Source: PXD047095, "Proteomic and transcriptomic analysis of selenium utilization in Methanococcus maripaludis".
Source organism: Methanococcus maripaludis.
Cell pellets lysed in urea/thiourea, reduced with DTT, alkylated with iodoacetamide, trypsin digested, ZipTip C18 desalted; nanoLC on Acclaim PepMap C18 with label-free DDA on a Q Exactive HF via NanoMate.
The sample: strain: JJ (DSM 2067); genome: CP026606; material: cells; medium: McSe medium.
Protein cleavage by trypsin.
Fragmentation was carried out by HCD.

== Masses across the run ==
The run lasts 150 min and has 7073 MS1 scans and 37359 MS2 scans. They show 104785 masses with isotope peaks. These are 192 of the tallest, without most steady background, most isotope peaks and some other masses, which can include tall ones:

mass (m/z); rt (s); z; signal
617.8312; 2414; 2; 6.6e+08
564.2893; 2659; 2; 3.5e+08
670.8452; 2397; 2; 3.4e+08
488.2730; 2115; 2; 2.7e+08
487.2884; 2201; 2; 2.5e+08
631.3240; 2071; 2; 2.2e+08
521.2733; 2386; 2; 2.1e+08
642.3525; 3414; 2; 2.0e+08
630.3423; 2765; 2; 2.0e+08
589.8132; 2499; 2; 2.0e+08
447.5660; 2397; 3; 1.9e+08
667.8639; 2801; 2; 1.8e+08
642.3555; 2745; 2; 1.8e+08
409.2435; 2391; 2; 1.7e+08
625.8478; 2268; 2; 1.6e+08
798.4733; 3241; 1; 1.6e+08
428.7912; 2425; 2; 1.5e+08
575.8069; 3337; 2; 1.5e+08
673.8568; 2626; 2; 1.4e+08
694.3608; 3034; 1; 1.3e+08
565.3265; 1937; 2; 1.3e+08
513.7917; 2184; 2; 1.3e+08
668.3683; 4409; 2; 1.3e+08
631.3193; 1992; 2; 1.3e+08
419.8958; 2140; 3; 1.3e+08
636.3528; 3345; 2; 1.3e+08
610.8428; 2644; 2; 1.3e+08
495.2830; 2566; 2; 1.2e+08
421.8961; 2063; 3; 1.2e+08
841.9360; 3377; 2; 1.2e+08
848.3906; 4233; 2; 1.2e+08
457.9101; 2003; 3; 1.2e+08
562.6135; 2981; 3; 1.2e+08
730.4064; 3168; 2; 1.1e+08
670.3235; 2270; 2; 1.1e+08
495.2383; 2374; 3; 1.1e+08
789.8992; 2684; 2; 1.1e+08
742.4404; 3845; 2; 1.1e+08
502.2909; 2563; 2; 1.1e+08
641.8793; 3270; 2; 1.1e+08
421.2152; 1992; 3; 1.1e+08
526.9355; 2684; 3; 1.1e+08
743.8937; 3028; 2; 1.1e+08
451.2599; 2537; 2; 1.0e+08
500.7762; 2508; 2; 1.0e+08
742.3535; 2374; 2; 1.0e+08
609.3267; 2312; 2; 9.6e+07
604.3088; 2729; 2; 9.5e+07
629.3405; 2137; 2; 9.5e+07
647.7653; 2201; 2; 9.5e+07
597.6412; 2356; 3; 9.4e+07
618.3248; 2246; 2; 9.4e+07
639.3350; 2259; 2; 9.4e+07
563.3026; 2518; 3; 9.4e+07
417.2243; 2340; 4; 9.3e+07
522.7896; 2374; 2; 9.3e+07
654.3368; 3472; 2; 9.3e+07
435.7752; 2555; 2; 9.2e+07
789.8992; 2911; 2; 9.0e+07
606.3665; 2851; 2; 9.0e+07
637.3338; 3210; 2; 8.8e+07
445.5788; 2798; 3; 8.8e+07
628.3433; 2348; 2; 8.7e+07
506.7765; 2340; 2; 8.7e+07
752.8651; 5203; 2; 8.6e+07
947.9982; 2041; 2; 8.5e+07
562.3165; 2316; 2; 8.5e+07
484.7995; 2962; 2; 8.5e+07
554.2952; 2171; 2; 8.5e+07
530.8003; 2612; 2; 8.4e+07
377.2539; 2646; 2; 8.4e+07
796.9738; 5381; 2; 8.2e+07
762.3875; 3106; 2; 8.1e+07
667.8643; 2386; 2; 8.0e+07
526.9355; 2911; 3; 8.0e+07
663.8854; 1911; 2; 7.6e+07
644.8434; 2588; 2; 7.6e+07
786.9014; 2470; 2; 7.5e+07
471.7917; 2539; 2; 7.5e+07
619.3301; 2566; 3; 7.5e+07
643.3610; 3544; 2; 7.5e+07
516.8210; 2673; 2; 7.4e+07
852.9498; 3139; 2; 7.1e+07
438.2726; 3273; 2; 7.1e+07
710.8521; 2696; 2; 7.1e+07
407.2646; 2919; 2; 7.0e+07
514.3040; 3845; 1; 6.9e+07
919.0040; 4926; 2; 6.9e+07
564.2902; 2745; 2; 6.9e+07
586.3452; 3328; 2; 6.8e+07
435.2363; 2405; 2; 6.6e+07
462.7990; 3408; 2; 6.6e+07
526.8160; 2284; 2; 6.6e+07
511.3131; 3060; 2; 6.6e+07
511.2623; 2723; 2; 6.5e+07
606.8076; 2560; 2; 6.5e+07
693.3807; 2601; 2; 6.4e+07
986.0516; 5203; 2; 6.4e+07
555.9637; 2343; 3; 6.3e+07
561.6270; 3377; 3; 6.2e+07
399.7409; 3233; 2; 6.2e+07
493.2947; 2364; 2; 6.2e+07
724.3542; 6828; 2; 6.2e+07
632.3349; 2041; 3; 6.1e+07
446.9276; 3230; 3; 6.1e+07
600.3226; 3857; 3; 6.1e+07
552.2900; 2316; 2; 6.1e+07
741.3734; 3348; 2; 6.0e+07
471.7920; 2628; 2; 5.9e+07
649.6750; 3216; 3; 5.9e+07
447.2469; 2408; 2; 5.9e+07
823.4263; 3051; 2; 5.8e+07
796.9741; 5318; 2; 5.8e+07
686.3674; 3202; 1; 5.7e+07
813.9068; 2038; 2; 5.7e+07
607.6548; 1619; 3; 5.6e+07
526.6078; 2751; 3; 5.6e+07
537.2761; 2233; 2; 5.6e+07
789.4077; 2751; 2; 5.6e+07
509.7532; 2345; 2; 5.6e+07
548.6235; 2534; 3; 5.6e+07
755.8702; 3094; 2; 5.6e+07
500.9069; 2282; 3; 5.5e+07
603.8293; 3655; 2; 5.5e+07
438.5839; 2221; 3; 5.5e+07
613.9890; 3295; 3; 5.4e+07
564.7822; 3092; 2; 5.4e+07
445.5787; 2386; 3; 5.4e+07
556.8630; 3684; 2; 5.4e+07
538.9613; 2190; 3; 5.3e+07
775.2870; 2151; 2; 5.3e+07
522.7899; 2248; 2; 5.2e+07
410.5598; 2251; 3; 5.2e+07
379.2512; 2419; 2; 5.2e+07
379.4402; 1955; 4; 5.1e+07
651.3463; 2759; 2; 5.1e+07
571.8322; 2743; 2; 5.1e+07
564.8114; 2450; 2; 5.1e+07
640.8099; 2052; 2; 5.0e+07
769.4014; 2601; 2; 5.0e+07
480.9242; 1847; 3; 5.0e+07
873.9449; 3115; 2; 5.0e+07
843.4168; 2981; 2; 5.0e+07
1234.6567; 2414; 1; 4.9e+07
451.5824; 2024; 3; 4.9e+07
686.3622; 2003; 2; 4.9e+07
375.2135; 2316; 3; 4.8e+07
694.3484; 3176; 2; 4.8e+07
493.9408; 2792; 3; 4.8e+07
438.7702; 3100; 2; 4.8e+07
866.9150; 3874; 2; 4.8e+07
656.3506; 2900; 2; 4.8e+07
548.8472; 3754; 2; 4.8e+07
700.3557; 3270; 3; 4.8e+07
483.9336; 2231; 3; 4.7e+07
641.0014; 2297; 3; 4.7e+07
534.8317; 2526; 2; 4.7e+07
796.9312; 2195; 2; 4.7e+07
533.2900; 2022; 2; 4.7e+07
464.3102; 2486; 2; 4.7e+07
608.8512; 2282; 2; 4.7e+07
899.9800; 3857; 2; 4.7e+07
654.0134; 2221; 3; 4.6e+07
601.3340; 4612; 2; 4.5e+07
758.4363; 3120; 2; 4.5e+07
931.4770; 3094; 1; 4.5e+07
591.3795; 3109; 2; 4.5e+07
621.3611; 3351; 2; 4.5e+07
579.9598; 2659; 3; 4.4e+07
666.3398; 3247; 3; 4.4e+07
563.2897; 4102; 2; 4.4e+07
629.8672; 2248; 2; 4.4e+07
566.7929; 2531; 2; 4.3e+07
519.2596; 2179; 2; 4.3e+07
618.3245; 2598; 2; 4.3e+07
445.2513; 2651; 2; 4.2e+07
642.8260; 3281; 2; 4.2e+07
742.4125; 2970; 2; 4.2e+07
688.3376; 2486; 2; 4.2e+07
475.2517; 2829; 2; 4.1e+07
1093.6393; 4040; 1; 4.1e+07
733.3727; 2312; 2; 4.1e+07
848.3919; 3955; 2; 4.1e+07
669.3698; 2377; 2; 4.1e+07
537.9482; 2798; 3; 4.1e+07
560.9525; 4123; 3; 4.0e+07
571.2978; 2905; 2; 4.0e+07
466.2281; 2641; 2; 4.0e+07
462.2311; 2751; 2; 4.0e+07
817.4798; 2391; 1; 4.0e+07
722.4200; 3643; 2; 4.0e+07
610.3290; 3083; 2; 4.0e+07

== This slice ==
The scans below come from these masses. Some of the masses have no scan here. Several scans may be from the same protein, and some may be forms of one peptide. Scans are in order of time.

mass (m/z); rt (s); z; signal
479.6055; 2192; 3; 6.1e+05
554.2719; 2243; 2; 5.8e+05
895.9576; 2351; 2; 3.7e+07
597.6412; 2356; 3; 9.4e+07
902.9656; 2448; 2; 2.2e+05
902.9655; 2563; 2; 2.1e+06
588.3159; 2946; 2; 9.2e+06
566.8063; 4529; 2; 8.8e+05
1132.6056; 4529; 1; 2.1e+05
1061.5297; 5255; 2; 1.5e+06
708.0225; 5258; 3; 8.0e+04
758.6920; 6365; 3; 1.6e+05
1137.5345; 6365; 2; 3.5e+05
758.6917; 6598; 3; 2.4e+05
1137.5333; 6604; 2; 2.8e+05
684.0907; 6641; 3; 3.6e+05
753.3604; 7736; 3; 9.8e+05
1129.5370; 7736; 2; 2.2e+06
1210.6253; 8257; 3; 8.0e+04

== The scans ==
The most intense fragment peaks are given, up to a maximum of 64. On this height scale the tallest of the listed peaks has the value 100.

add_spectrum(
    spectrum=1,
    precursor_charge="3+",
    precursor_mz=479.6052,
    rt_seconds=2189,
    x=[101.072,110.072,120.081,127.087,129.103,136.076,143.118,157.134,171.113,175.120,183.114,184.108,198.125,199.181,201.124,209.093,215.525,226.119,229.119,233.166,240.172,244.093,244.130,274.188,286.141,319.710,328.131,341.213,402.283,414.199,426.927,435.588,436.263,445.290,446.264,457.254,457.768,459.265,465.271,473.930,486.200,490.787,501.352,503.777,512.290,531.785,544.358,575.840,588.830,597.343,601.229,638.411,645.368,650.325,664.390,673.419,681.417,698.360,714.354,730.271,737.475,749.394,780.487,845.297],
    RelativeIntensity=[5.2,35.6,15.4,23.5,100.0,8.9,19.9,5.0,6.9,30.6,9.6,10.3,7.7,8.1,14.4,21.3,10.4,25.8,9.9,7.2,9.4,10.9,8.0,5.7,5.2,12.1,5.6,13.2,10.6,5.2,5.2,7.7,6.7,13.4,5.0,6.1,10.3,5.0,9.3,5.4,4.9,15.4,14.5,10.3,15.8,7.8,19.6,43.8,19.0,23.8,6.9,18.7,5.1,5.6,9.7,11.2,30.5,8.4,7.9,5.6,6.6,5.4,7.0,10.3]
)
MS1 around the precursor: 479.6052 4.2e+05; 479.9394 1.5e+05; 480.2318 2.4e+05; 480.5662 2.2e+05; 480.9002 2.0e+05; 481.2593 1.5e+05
Best candidate: DKGIDQVHVK(+43.01)VR (80%) / DK(+43.01)GIDQVHVKVR (5%)
The fragments leave the site open.
Source protein: Small ribosomal subunit protein uS11 (rps11, Q6LXM9)
Peaks accounted for, taking the likeliest candidate:
- 110.072: immonium H
- 175.120: y1
- 681.417: y5
- 226.119: b2-H2O
- 597.343: y10++
- 544.358: y4
- 588.830: y10-NH3++
- 512.290: y8++
- 445.290: y3
- 341.213: y5++
- 503.777: y8-NH3++
- 664.390: y5-NH3
- 244.130: b2
- 780.487: y6
- 274.188: y2
- 473.930: p-NH3+++
- 101.072: immonium Q
- 286.141: internal-GID
- 414.199: internal-GIDQ
- 446.264: y7-NH3++

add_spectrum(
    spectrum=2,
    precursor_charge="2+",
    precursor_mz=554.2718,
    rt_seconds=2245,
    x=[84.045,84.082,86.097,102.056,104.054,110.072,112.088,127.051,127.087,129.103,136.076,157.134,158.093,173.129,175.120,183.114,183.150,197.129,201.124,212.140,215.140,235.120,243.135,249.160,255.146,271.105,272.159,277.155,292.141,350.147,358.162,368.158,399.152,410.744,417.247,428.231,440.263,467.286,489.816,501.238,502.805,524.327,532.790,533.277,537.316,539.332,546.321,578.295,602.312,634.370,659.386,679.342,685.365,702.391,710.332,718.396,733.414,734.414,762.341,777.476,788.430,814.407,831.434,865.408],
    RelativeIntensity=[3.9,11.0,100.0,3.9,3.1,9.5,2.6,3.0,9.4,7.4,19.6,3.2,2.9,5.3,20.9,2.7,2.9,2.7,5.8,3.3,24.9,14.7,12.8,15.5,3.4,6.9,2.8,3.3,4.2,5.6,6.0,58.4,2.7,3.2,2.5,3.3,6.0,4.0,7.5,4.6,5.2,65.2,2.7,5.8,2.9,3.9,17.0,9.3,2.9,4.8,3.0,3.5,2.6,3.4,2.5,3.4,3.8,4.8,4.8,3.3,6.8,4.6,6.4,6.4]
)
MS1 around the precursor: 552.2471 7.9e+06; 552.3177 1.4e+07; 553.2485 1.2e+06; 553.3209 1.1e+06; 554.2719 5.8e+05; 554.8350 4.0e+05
Best candidate: IEDATPIPHD (99%)
Source protein: Small ribosomal subunit protein uS11 (rps11, Q6LXM9)
Peaks accounted for:
- 86.097: immonium L/I
- 368.158: y3
- 215.140: a2
- 235.120: internal-PH
- 243.135: b2
- 110.072: immonium H
- 578.295: y5
- 271.105: y2
- 865.408: y8
- 358.162: b3
- 350.147: y3-H2O
- 84.045: immonium E-H2O
- 102.056: immonium E
- 679.342: y6

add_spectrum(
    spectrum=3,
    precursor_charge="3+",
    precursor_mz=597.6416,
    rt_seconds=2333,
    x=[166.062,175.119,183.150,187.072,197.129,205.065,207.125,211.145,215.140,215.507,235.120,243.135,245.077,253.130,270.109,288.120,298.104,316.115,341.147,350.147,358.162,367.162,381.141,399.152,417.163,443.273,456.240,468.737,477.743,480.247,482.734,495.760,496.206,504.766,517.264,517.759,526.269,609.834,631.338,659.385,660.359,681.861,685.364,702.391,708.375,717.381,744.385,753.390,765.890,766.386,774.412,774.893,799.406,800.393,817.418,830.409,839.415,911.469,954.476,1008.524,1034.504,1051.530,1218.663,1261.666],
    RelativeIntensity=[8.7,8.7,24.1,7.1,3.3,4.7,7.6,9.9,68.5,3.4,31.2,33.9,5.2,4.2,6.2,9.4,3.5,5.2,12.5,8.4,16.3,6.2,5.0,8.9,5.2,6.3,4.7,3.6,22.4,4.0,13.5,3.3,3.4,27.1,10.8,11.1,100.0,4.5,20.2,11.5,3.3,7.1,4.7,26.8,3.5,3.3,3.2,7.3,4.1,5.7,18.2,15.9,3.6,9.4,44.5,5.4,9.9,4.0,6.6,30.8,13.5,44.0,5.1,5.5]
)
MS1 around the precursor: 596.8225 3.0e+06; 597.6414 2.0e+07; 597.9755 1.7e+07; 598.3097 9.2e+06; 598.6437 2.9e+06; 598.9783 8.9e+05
Compared with scan 2, this peptide measures about 683.37 Da heavier. Shared peaks include that scan's b2 and b3. Shifted by that mass: that scan's y2 to 954.476 (y8 here), y3 to 1051.530 (y9 here), y5 to 1261.666 (y11 here).
Best candidate: IEDATPIPHDGTTPK(+43.01)R (75%)
Source protein: Small ribosomal subunit protein uS11 (rps11, Q6LXM9), if the peptide is right
Peaks accounted for:
- 526.269: y9++
- 215.140: a2
- 817.418: y7
- 1051.530: y9
- 243.135: b2
- 235.120: internal-PH
- 702.391: y6
- 183.150: internal-PI-CO
- 477.743: y8++
- 631.338: y11++
- 358.162: b3
- 774.893: y14++
- 1034.504: y9-NH3
- 517.759: y9-NH3++
- 517.264: y9-H2O++
- 211.145: internal-PI
- 839.415: y15++
- 288.120: internal-DAT
- 800.393: y7-NH3
- 175.119: y1
- 350.147: internal-PHD
- 207.125: internal-PH-CO
- 187.072: internal-DA
- 681.861: y12++
- 954.476: y8
- 443.273: y3
- 270.109: internal-DAT-H2O
- 766.386: y14-NH3++
- 1261.666: y11
- 830.409: y15-H2O++
- 417.163: internal-EDAT
- 245.077: internal-ED
- 316.115: internal-EDA
- 685.364: y6-NH3
- 765.890: y14-H2O++
- 468.737: y8-H2O++
- 799.406: y7-H2O
- 708.375: y13-H2O++
- 298.104: internal-EDA-H2O
- 717.381: y13++

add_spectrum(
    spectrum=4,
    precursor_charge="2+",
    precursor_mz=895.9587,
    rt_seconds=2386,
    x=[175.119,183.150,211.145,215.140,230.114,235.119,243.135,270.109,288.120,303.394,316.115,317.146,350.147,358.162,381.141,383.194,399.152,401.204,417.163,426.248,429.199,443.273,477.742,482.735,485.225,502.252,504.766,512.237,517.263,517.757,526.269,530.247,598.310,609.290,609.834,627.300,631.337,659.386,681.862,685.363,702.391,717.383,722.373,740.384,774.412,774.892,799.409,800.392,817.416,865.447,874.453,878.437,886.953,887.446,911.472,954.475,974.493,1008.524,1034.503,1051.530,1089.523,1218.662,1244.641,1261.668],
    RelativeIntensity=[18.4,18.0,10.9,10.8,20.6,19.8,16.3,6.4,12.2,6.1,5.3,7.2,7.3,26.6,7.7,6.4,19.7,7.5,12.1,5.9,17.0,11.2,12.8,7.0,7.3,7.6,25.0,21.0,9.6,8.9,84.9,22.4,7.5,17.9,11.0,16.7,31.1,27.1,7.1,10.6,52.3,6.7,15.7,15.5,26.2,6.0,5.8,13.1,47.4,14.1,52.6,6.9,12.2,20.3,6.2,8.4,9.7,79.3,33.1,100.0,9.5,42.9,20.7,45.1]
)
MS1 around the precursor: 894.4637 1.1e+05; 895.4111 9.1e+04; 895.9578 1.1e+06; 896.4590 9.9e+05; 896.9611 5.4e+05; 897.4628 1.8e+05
Compared with scan 2, this peptide measures about 683.37 Da heavier. The peaks in common include that scan's b2 and b3. Moved by the same mass: scan 2's y2 to 954.475 (y8 here), y3 to 1051.530 (y9 here), y5 to 1261.668 (y11 here).
Best candidate: IEDATPIPHDGTTPK(+43.01)R (90%)
Source protein: Small ribosomal subunit protein uS11 (rps11, Q6LXM9)
Peaks accounted for:
- 1051.530: y9
- 526.269: y9++
- 702.391: y6
- 817.416: y7
- 1261.668: y11
- 1034.503: y9-NH3
- 631.337: y11++
- 358.162: b3
- 530.247: b5
- 512.237: b5-H2O
- 1244.641: y11-NH3
- 887.446: p-NH3++
- 235.119: internal-PH
- 175.119: y1
- 183.150: internal-PI-CO
- 609.290: b6-H2O
- 429.199: b4
- 627.300: b6
- 243.135: b2
- 722.373: b7-H2O
- 740.384: b7
- 800.392: y7-NH3
- 477.742: y8++
- 288.120: internal-DAT
- 886.953: p-H2O++
- 417.163: internal-EDAT
- 443.273: y3
- 211.145: internal-PI
- 215.140: a2
- 685.363: y6-NH3
- 974.493: b9
- 517.263: y9-H2O++
- 1089.523: b10
- 517.757: y9-NH3++
- 954.475: y8
- 502.252: a5
- 401.204: a4
- 350.147: internal-PHD
- 681.862: y12++
- 717.383: y13++
- 270.109: internal-DAT-H2O
- 774.892: y14++
- 426.248: y3-NH3
- 799.409: y7-H2O
- 316.115: internal-EDA

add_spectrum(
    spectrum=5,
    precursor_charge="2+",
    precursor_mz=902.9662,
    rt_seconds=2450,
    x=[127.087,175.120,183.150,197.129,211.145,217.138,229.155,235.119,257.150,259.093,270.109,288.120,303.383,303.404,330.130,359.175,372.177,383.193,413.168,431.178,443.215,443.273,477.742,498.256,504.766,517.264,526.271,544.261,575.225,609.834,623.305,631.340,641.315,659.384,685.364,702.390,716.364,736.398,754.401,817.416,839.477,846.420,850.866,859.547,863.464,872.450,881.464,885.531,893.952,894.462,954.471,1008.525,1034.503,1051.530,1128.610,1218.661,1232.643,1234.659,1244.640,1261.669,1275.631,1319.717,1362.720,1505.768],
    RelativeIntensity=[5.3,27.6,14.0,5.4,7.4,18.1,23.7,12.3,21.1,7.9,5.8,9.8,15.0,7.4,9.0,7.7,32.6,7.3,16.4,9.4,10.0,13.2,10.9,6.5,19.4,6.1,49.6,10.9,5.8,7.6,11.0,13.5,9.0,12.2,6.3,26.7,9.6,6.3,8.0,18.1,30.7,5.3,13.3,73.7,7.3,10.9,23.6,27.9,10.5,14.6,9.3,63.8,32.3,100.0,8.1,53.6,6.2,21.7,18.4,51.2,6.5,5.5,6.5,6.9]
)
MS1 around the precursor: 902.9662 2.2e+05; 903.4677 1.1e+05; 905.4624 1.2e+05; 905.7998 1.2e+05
Best candidate: IE(+57.02)DATPIPHDGTTPKR (60%) / (+57.02)-IEDATPIPHDGTTPKR (10%) / IED(+57.02)ATPIPHDGTTPKR (5%)
The fragments leave the site open.
Source protein: Small ribosomal subunit protein uS11 (rps11, Q6LXM9), if the peptide is right
Peaks accounted for, taking the likeliest candidate:
- 1008.525: y9
- 1218.661: y11
- 175.120: y1
- 504.766: y9++
- 894.462: b8
- 659.384: y6
- 893.952: p-H2O++
- 288.120: internal-DAT
- 609.834: y11++
- 1505.768: y14
- 270.109: internal-DAT-H2O
- 1319.717: y12
- 846.420: y15++

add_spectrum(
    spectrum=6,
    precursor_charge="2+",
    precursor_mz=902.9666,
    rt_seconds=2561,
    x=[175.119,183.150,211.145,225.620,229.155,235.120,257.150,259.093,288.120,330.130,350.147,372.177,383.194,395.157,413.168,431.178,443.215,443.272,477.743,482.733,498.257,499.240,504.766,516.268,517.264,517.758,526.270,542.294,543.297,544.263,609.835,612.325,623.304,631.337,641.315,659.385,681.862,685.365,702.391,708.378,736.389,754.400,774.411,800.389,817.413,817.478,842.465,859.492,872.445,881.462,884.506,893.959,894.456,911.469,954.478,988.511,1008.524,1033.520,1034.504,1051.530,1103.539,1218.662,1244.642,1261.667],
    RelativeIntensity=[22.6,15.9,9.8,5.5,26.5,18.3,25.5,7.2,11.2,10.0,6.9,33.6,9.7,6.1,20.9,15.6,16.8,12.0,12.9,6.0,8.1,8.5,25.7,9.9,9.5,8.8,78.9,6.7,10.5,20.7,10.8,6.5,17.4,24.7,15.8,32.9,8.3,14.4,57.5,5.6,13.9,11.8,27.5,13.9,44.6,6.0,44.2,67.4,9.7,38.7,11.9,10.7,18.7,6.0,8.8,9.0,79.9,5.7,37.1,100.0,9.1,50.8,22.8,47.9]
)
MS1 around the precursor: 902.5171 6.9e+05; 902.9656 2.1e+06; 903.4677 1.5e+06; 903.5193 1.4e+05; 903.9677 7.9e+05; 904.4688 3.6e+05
Best candidate: (+57.02)-IEDATPIPHDGTTPKR (15%) / IE(+57.02)DATPIPHDGTTPKR (10%) / IED(+57.02)ATPIPHDGTTPKR (10%)
The fragments leave the site open.
Source protein: Small ribosomal subunit protein uS11 (rps11, Q6LXM9), if the peptide is right
Peaks accounted for, taking the likeliest candidate:
- 1008.524: y9
- 1218.662: y11
- 659.385: y6
- 774.411: y7
- 504.766: y9++
- 175.119: y1
- 894.456: b8
- 288.120: internal-DAT
- 609.835: y11++
- 893.959: p-H2O++
- 350.147: internal-PHD
- 911.469: y8

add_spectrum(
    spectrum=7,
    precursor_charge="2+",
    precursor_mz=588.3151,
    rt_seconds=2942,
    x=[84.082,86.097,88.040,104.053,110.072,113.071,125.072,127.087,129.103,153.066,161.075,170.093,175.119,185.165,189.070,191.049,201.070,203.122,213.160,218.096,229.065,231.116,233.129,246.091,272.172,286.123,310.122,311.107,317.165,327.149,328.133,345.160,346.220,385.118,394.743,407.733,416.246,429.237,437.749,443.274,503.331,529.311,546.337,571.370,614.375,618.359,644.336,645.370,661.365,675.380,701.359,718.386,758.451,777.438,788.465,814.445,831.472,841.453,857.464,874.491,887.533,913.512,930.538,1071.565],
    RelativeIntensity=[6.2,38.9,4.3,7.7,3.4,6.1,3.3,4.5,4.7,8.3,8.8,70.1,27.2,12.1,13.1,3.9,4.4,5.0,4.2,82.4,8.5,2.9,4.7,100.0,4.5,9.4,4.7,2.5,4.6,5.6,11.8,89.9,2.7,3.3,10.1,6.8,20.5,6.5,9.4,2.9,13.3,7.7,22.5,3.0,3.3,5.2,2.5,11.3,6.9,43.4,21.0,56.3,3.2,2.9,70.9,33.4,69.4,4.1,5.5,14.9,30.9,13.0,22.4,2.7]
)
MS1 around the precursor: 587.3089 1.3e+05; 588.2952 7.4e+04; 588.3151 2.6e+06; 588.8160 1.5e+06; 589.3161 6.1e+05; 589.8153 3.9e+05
Best candidate: NMVIGDSLK(+43.01)R (90%)
Source protein: Arginine--tRNA ligase (argS, Q6LYG5)
Peaks accounted for:
- 246.091: b2
- 345.160: b3
- 218.096: a2
- 831.472: y7
- 718.386: y6
- 86.097: immonium L/I
- 814.445: y7-NH3
- 175.119: y1
- 546.337: y4
- 930.538: y8
- 701.359: y6-NH3
- 913.512: y8-NH3
- 185.165: internal-VI-CO
- 328.133: b3-NH3
- 229.065: b2-NH3
- 529.311: y4-NH3
- 104.053: immonium M
- 661.365: y5
- 327.149: b3-H2O
- 203.122: internal-MV-CO
- 317.165: a3
- 88.040: immonium D
- 213.160: internal-VI
- 231.116: internal-MV
- 346.220: y2
- 644.336: y5-NH3

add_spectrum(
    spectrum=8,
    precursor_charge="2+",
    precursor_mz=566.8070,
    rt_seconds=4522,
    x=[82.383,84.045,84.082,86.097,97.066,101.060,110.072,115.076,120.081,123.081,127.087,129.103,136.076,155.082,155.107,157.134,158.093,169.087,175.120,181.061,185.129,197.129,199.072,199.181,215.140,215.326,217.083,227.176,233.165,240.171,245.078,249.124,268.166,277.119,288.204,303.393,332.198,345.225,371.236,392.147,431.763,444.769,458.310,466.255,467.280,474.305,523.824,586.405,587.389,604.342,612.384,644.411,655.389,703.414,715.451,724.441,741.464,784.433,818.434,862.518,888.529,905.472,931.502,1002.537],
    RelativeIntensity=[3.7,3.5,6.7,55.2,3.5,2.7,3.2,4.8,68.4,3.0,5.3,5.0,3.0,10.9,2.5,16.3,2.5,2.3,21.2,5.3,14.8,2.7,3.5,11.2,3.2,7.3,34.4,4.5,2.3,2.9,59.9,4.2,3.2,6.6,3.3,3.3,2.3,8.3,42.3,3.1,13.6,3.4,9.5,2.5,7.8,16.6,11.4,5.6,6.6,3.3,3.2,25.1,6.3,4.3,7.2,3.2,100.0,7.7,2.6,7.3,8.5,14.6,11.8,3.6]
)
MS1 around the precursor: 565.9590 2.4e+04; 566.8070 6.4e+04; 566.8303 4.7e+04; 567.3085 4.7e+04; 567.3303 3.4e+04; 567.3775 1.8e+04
Best candidate: DEFPGISVLR (99%)
Source protein: 2,3-diphosphopglycerate-independent phosphoglycerate mutase (HNP87_001668, A0A7J9PU77)
Peaks accounted for:
- 741.464: y7
- 120.081: immonium F
- 245.078: b2
- 86.097: immonium L/I
- 371.236: y7++
- 217.083: a2
- 644.411: y6
- 175.120: y1
- 474.305: y4
- 155.082: internal-PG
- 888.529: y8
- 587.389: y5
- 277.119: internal-EF
- 127.087: internal-PG-CO
- 249.124: internal-EF-CO
- 84.045: immonium E-H2O
- 444.769: y8++
- 288.204: y2
- 724.441: y7-NH3
- 268.166: internal-PGI
- 392.147: b3
- 158.093: y1-NH3

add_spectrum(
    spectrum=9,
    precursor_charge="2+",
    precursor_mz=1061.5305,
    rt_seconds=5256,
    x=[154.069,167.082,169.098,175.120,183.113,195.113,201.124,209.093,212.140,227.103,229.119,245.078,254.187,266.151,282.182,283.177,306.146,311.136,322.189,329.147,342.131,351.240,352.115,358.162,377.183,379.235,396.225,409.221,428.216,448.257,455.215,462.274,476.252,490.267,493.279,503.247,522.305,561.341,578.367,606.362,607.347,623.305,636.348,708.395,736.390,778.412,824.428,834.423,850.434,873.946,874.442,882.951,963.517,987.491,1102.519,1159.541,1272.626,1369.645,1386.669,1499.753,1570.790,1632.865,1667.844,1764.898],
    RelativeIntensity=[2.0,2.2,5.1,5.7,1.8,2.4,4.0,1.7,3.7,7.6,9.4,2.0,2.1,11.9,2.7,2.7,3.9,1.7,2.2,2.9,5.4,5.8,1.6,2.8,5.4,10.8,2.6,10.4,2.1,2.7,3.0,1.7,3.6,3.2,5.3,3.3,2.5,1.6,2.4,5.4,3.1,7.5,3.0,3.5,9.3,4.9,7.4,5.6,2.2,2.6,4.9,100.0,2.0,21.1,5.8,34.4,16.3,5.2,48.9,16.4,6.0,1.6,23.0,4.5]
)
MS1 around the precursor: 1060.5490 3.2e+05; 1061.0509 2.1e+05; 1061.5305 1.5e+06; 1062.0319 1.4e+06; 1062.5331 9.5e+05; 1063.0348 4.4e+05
Best candidate: LDEPPAINLGDYSTNISFR (99%)
Source protein: a variant or close relative of Arginine--tRNA ligase (argS, Q6LYG5)
Peaks accounted for:
- 882.951: y16++
- 1386.669: y12
- 1159.541: y10
- 1667.844: y15
- 987.491: y8
- 1499.753: y13
- 1272.626: y11
- 266.151: internal-PPA
- 379.235: internal-PPAI
- 409.221: y3
- 229.119: b2
- 736.390: b7
- 227.103: internal-EP
- 623.305: b6
- 824.428: y7
- 1570.790: y14
- 1102.519: y9
- 175.120: y1
- 834.423: y15++
- 342.131: internal-DEP
- 606.362: internal-PPAINL
- 493.279: internal-PPAIN
- 1369.645: y12-NH3
- 169.098: internal-PA
- 874.442: y16-NH3++
- 1764.898: y16
- 201.124: a2
- 708.395: a7
- 636.348: y5
- 455.215: b4
- 358.162: b3
- 282.182: internal-PAI
- 396.225: internal-PAIN
- 873.946: y16-H2O++
- 522.305: y4
- 195.113: internal-PP
- 850.434: b8
- 322.189: y2
- 963.517: b9
- 245.078: internal-DE
- 209.093: internal-EP-H2O

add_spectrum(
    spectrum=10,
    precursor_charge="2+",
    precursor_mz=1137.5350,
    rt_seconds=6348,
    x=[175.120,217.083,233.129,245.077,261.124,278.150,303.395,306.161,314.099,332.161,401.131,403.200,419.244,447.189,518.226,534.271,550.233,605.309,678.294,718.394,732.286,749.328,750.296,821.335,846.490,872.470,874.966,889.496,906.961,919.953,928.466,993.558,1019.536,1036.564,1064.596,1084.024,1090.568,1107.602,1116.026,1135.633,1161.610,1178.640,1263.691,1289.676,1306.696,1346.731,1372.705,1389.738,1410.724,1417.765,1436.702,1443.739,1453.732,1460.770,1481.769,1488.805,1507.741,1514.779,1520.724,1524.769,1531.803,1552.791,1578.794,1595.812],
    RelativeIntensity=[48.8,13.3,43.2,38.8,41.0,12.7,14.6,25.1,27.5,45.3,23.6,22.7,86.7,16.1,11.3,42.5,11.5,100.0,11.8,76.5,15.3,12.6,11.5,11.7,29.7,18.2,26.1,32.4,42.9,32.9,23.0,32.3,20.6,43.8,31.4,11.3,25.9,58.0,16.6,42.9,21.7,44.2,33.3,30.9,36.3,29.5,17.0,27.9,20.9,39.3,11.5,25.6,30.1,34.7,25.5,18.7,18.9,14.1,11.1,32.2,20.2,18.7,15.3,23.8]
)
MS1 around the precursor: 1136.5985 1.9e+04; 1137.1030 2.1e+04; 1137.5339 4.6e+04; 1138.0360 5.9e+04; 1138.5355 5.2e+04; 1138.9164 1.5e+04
Best candidate: DESSPYAAM(+15.99)QAAFK(+43.01)IADLMR (90%)
Source protein: Small ribosomal subunit protein uS11 (rps11, Q6LXM9)
Peaks accounted for:
- 605.309: y5
- 419.244: y3
- 718.394: y6
- 1107.602: y9
- 175.120: y1
- 332.161: internal-PYA
- 1178.640: y10
- 1036.564: y8
- 233.129: internal-PY-CO
- 534.271: y4
- 261.124: internal-PY
- 245.077: b2
- 1306.696: y11
- 1460.770: y13-CH4SO
- 919.953: y16-NH3++
- 889.496: y7
- 1524.769: y13
- 1289.676: y11-NH3
- 1453.732: y12
- 1389.738: y12-CH4SO
- 314.099: b3-H2O
- 1090.568: y9-NH3
- 306.161: y2
- 1595.812: y14
- 401.131: b4-H2O
- 928.466: y16++
- 403.200: internal-PYAA
- 1161.610: y10-NH3
- 1019.536: y8-NH3
- 1531.803: y14-CH4SO
- 1507.741: y13-NH3
- 872.470: y7-NH3
- 1578.794: y14-NH3
- 732.286: b7-H2O
- 217.083: a2
- 678.294: internal-PYAAM(+15.99)Q
- 821.335: b8
- 550.233: internal-PYAAM(+15.99)
- 750.296: b7
- 1436.702: y12-NH3

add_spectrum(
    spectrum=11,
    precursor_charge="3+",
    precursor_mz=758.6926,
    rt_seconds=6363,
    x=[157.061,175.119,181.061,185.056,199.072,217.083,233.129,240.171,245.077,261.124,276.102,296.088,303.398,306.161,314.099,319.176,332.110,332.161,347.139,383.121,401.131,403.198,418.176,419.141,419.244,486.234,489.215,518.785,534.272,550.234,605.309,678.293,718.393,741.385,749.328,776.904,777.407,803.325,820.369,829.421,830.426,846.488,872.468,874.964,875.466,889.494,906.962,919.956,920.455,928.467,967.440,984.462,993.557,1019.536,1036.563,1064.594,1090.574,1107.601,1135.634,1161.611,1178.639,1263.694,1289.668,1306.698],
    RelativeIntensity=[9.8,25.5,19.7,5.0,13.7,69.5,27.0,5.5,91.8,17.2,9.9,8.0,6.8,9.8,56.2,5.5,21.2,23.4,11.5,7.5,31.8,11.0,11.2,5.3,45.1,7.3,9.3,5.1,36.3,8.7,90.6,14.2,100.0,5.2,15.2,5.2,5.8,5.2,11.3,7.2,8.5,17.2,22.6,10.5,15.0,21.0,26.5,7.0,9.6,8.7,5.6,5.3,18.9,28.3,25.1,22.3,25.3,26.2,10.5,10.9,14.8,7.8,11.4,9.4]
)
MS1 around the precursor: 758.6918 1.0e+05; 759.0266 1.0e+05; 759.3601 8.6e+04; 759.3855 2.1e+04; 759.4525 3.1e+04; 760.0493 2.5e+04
The same neutral mass as scan 10, at another charge and at about the same time. Shared peaks include that scan's y5, y6, y7, y8, y9, y10, y11 and y16++.
Best candidate: DESSPYAAM(+15.99)QAAFK(+43.01)IADLMR (90%)
Source protein: Small ribosomal subunit protein uS11 (rps11, Q6LXM9)
Peaks accounted for:
- 718.393: y6
- 245.077: b2
- 605.309: y5
- 217.083: a2
- 314.099: b3-H2O
- 419.244: y3
- 534.272: y4
- 401.131: b4-H2O
- 1019.536: y8-NH3
- 233.129: internal-PY-CO
- 1107.601: y9
- 175.119: y1
- 1090.574: y9-NH3
- 1036.563: y8
- 332.161: internal-PYA
- 872.468: y7-NH3
- 332.110: b3
- 889.494: y7
- 261.124: internal-PY
- 1178.639: y10
- 678.293: internal-PYAAM(+15.99)Q
- 347.139: internal-AM(+15.99)Q
- 1289.668: y11-NH3
- 418.176: internal-AAM(+15.99)Q
- 403.198: internal-PYAA
- 1161.611: y10-NH3
- 276.102: internal-M(+15.99)Q
- 306.161: y2
- 920.455: y16-NH3++ isotope
- 1306.698: y11
- 928.467: y16++
- 550.234: internal-PYAAM(+15.99)
- 919.956: y16-NH3++
- 319.176: internal-FK(+43.01)
- 419.141: b4
- 803.325: b8-H2O
- 518.785: y8++

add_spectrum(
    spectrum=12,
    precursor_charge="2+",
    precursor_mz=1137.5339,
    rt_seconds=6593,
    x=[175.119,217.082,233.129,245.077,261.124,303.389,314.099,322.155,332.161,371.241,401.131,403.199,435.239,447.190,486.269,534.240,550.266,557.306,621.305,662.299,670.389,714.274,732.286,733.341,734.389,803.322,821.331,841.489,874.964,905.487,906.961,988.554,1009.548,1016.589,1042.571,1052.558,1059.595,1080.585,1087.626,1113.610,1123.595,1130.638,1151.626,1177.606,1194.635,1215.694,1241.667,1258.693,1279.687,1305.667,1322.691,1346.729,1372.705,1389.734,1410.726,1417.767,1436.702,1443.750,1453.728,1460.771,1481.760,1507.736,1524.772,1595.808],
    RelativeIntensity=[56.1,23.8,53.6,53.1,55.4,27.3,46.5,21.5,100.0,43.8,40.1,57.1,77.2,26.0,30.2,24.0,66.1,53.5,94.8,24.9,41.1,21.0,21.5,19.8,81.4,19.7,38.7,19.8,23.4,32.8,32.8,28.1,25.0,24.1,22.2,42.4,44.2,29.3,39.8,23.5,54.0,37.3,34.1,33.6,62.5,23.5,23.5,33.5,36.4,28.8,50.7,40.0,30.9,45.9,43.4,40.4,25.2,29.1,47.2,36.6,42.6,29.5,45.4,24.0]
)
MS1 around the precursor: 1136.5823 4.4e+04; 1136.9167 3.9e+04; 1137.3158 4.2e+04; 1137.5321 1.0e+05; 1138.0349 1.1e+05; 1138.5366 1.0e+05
The same precursor as scan 10, but 4 min later. A modification may sit on another residue here, which would move the fragments between the two sites. The peaks in common include scan 10's b2, b8, y1, y12, y13 and y14.
Best candidate: DESSPYAAMQAAFK(+43.01)IADLM(+15.99)R (90%)
Source protein: Small ribosomal subunit protein uS11 (rps11, Q6LXM9)
Peaks accounted for:
- 332.161: internal-PYA
- 621.305: y5
- 734.389: y6
- 435.239: y3
- 550.266: y4
- 1194.635: y10
- 403.199: internal-PYAA
- 175.119: y1
- 261.124: internal-PY
- 1123.595: y9
- 233.129: internal-PY-CO
- 557.306: y5-CH4SO
- 245.077: b2
- 1322.691: y11
- 1453.728: y12
- 314.099: b3-H2O
- 1389.734: y12-CH4SO
- 1524.772: y13
- 1059.595: y9-CH4SO
- 371.241: y3-CH4SO
- 1052.558: y8
- 670.389: y6-CH4SO
- 401.131: b4-H2O
- 821.331: b8
- 1130.638: y10-CH4SO
- 1460.771: y13-CH4SO
- 1177.606: y10-NH3
- 1258.693: y11-CH4SO
- 905.487: y7
- 486.269: y4-CH4SO
- 1507.736: y13-NH3
- 1305.667: y11-NH3
- 988.554: y8-CH4SO
- 447.190: internal-ADLM(+15.99)
- 1436.702: y12-NH3
- 662.299: internal-PYAAMQ
- 534.240: internal-PYAAM
- 1595.808: y14
- 217.082: a2
- 732.286: b7-H2O
- 322.155: y2
- 841.489: y7-CH4SO
- 803.322: b8-H2O

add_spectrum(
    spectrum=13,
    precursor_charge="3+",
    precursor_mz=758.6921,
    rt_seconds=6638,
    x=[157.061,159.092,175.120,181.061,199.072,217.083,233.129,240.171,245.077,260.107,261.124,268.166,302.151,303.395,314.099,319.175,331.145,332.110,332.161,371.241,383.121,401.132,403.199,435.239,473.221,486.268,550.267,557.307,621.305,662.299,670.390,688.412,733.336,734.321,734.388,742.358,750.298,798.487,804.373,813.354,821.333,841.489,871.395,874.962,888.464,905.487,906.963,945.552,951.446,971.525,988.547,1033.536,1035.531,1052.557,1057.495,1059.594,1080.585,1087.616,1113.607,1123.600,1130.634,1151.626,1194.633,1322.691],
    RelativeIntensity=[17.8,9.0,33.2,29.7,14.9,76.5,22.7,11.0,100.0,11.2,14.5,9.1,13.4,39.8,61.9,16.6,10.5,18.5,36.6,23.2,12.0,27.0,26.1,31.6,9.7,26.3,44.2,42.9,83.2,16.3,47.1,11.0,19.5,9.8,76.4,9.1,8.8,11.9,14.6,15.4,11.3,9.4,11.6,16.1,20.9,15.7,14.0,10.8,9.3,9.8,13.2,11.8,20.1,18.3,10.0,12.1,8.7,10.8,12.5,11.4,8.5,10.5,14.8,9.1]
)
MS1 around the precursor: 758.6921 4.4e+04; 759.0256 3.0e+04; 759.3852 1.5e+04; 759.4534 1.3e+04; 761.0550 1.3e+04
The same neutral mass as scan 10, in a different charge state, but 5 min later. A modification may sit on another residue here, which would move the fragments between the two sites. The peaks in common include that scan's b2, b7, b8 and y1.
Best candidate: DESSPYAAMQAAFK(+43.01)IADLM(+15.99)R (90%)
Source protein: Small ribosomal subunit protein uS11 (rps11, Q6LXM9)
Peaks accounted for:
- 245.077: b2
- 621.305: y5
- 217.083: a2
- 734.388: y6
- 314.099: b3-H2O
- 670.390: y6-CH4SO
- 550.267: y4
- 557.307: y5-CH4SO
- 332.161: internal-PYA
- 175.120: y1
- 435.239: y3
- 401.132: b4-H2O
- 486.268: y4-CH4SO
- 403.199: internal-PYAA
- 371.241: y3-CH4SO
- 233.129: internal-PY-CO
- 888.464: y7-NH3
- 1035.531: y8-NH3
- 332.110: b3
- 1052.557: y8
- 319.175: internal-FK(+43.01)
- 662.299: internal-PYAAMQ
- 905.487: y7
- 1194.633: y10
- 261.124: internal-PY
- 302.151: y5-H2O++
- 1059.594: y9-CH4SO
- 1123.600: y9
- 821.333: b8
- 260.107: internal-MQ
- 331.145: internal-AMQ
- 841.489: y7-CH4SO
- 1322.691: y11
- 750.298: b7
- 1130.634: y10-CH4SO

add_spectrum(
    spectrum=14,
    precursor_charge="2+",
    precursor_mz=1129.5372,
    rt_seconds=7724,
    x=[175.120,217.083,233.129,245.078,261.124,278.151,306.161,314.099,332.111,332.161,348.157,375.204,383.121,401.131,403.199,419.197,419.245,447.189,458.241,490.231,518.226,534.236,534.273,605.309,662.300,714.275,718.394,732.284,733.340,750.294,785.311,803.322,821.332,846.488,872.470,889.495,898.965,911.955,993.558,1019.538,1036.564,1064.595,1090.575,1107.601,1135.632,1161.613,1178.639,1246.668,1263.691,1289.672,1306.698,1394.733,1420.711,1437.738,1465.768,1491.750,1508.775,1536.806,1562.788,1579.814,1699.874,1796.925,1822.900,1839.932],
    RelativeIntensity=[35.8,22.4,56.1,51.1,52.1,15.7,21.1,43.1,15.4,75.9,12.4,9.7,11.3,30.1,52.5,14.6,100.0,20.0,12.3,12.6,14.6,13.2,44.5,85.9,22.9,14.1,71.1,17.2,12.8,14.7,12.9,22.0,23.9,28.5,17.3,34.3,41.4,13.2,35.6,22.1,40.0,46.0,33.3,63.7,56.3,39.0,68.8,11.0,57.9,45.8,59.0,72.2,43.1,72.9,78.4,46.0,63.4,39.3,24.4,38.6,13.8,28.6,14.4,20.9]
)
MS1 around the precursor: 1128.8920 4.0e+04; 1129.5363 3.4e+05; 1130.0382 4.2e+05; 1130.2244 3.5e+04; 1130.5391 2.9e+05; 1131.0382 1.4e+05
Relative to scan 12, the neutral mass is about 15.99 Da lighter. Shared peaks include that scan's b2, b8 and y1. Shifted by that mass: that scan's y2 to 306.161, y3 to 419.245, y4 to 534.273, y5 to 605.309, y6 to 718.394.
Best candidate: DESSPYAAMQAAFK(+43.01)IADLMR (90%)
Source protein: Small ribosomal subunit protein uS11 (rps11, Q6LXM9)
Peaks accounted for:
- 419.245: y3
- 605.309: y5
- 332.161: internal-PYA
- 1437.738: y12
- 718.394: y6
- 1178.639: y10
- 1107.601: y9
- 1508.775: y13
- 1306.698: y11
- 233.129: internal-PY-CO
- 403.199: internal-PYAA
- 261.124: internal-PY
- 245.078: b2
- 1491.750: y13-NH3
- 1289.672: y11-NH3
- 534.273: y4
- 1420.711: y12-NH3
- 314.099: b3-H2O
- 1036.564: y8
- 1161.613: y10-NH3
- 1579.814: y14
- 175.120: y1
- 889.495: y7
- 1090.575: y9-NH3
- 401.131: b4-H2O
- 1562.788: y14-NH3
- 821.332: b8
- 662.300: internal-PYAAMQ
- 217.083: a2
- 1019.538: y8-NH3
- 803.322: b8-H2O
- 306.161: y2
- 1839.932: y16
- 872.470: y7-NH3
- 732.284: b7-H2O
- 332.111: b3
- 750.294: b7
- 419.197: internal-SPYA
- 1822.900: y16-NH3
- 911.955: y16-NH3++
- 534.236: internal-PYAAM
- 348.157: internal-SPY

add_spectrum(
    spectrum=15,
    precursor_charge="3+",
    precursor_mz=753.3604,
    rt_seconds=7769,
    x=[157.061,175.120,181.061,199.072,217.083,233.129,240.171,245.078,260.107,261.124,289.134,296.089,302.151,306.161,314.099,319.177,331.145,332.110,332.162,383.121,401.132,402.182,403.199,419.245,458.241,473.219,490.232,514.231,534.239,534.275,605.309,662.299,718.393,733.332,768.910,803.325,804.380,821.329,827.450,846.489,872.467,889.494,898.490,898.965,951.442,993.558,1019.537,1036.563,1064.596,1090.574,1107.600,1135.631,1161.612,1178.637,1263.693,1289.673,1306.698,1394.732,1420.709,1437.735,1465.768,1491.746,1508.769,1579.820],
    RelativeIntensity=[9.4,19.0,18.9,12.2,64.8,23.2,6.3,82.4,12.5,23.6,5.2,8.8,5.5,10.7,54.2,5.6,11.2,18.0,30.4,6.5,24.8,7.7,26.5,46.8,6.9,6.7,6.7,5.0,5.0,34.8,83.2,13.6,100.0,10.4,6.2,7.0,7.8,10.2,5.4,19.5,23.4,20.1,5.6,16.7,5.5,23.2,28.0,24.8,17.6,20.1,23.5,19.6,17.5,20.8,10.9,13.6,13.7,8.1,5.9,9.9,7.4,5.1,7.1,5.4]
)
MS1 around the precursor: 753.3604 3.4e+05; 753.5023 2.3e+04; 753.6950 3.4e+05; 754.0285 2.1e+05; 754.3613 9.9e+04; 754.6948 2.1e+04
The same neutral mass as scan 14, in a different charge state. Recurring here: scan 14's y7, y8, y9, y10, y11, y12, y13 and y14.
Best candidate: DESSPYAAMQAAFK(+43.01)IADLMR (90%)
Source protein: Small ribosomal subunit protein uS11 (rps11, Q6LXM9)
Peaks accounted for:
- 718.393: y6
- 605.309: y5
- 245.078: b2
- 217.083: a2
- 314.099: b3-H2O
- 419.245: y3
- 534.275: y4
- 332.162: internal-PYA
- 1019.537: y8-NH3
- 403.199: internal-PYAA
- 1036.563: y8
- 401.132: b4-H2O
- 261.124: internal-PY
- 1107.600: y9
- 872.467: y7-NH3
- 233.129: internal-PY-CO
- 1178.637: y10
- 1090.574: y9-NH3
- 889.494: y7
- 175.120: y1
- 332.110: b3
- 1161.612: y10-NH3
- 1306.698: y11
- 1289.673: y11-NH3
- 662.299: internal-PYAAMQ
- 260.107: internal-MQ
- 331.145: internal-AMQ
- 306.161: y2
- 821.329: b8
- 1437.735: y12
- 402.182: internal-AAMQ
- 1508.769: y13
- 803.325: b8-H2O
- 1420.709: y12-NH3
- 319.177: internal-FK(+43.01)
- 1579.820: y14
- 289.134: y2-NH3
- 1491.746: y13-NH3
- 534.239: internal-PYAAM

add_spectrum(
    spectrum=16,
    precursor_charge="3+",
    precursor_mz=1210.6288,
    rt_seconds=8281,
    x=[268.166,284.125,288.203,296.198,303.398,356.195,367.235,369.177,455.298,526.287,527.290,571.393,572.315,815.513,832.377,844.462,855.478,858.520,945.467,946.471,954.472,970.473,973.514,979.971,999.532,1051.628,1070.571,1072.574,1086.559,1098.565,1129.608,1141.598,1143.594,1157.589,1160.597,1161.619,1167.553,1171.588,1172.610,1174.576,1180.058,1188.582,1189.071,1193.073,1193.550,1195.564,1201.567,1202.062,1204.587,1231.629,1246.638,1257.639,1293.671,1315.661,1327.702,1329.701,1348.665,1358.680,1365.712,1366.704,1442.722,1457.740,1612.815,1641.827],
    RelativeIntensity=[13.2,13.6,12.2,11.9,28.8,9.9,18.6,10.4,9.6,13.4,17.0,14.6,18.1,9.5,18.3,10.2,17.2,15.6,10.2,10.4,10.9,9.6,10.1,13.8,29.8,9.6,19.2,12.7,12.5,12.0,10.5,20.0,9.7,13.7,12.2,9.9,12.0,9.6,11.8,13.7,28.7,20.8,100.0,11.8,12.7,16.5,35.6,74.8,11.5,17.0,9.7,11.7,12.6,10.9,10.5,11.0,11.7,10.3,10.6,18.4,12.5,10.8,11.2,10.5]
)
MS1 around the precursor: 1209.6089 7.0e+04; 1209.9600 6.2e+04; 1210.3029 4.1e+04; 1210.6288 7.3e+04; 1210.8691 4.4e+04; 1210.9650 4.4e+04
Best candidate: unknown

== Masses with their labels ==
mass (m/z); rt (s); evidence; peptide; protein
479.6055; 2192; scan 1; DKGIDQVHVK(+43.01)VR (site uncertain); rps11
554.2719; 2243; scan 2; IEDATPIPHD; rps11
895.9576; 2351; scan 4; IEDATPIPHDGTTPK(+43.01)R; rps11
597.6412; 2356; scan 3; IEDATPIPHDGTTPK(+43.01)R (uncertain); rps11, if the peptide is right
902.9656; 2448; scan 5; IE(+57.02)DATPIPHDGTTPKR (uncertain); rps11, if the peptide is right
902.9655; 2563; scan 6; (+57.02)-IEDATPIPHDGTTPKR (only a guess); rps11, if the peptide is right
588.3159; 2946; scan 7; NMVIGDSLK(+43.01)R; argS
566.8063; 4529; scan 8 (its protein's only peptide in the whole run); DEFPGISVLR; 2,3-diphosphopglycerate-independent phosphoglycerate mutase (A0A7J9PU77) (rests on one peptide)
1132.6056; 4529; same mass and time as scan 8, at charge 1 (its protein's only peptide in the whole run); DEFPGISVLR; 2,3-diphosphopglycerate-independent phosphoglycerate mutase (A0A7J9PU77) (rests on one peptide)
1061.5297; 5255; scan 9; LDEPPAINLGDYSTNISFR; a variant or close relative of argS
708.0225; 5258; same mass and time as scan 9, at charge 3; LDEPPAINLGDYSTNISFR; a variant or close relative of argS
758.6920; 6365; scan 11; DESSPYAAM(+15.99)QAAFK(+43.01)IADLMR; rps11
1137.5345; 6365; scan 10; DESSPYAAM(+15.99)QAAFK(+43.01)IADLMR; rps11
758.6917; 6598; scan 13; DESSPYAAMQAAFK(+43.01)IADLM(+15.99)R; rps11
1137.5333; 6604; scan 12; DESSPYAAMQAAFK(+43.01)IADLM(+15.99)R; rps11
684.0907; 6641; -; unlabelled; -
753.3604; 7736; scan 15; DESSPYAAMQAAFK(+43.01)IADLMR; rps11
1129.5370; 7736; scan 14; DESSPYAAMQAAFK(+43.01)IADLMR; rps11
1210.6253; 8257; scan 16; unlabelled; -

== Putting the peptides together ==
- Scans 1, 2, 4, 10, 11, 12, 13, 14 and 15: 4 peptides of Small ribosomal subunit protein uS11 (rps11, Q6LXM9). These scans cover residues 44-75 and 106-121 of its 124 residues. Scans 3, 5 and 6 may belong here too.
- Scans 7 and 9: 2 peptides of Arginine--tRNA ligase (argS, Q6LYG5) or of its close relatives.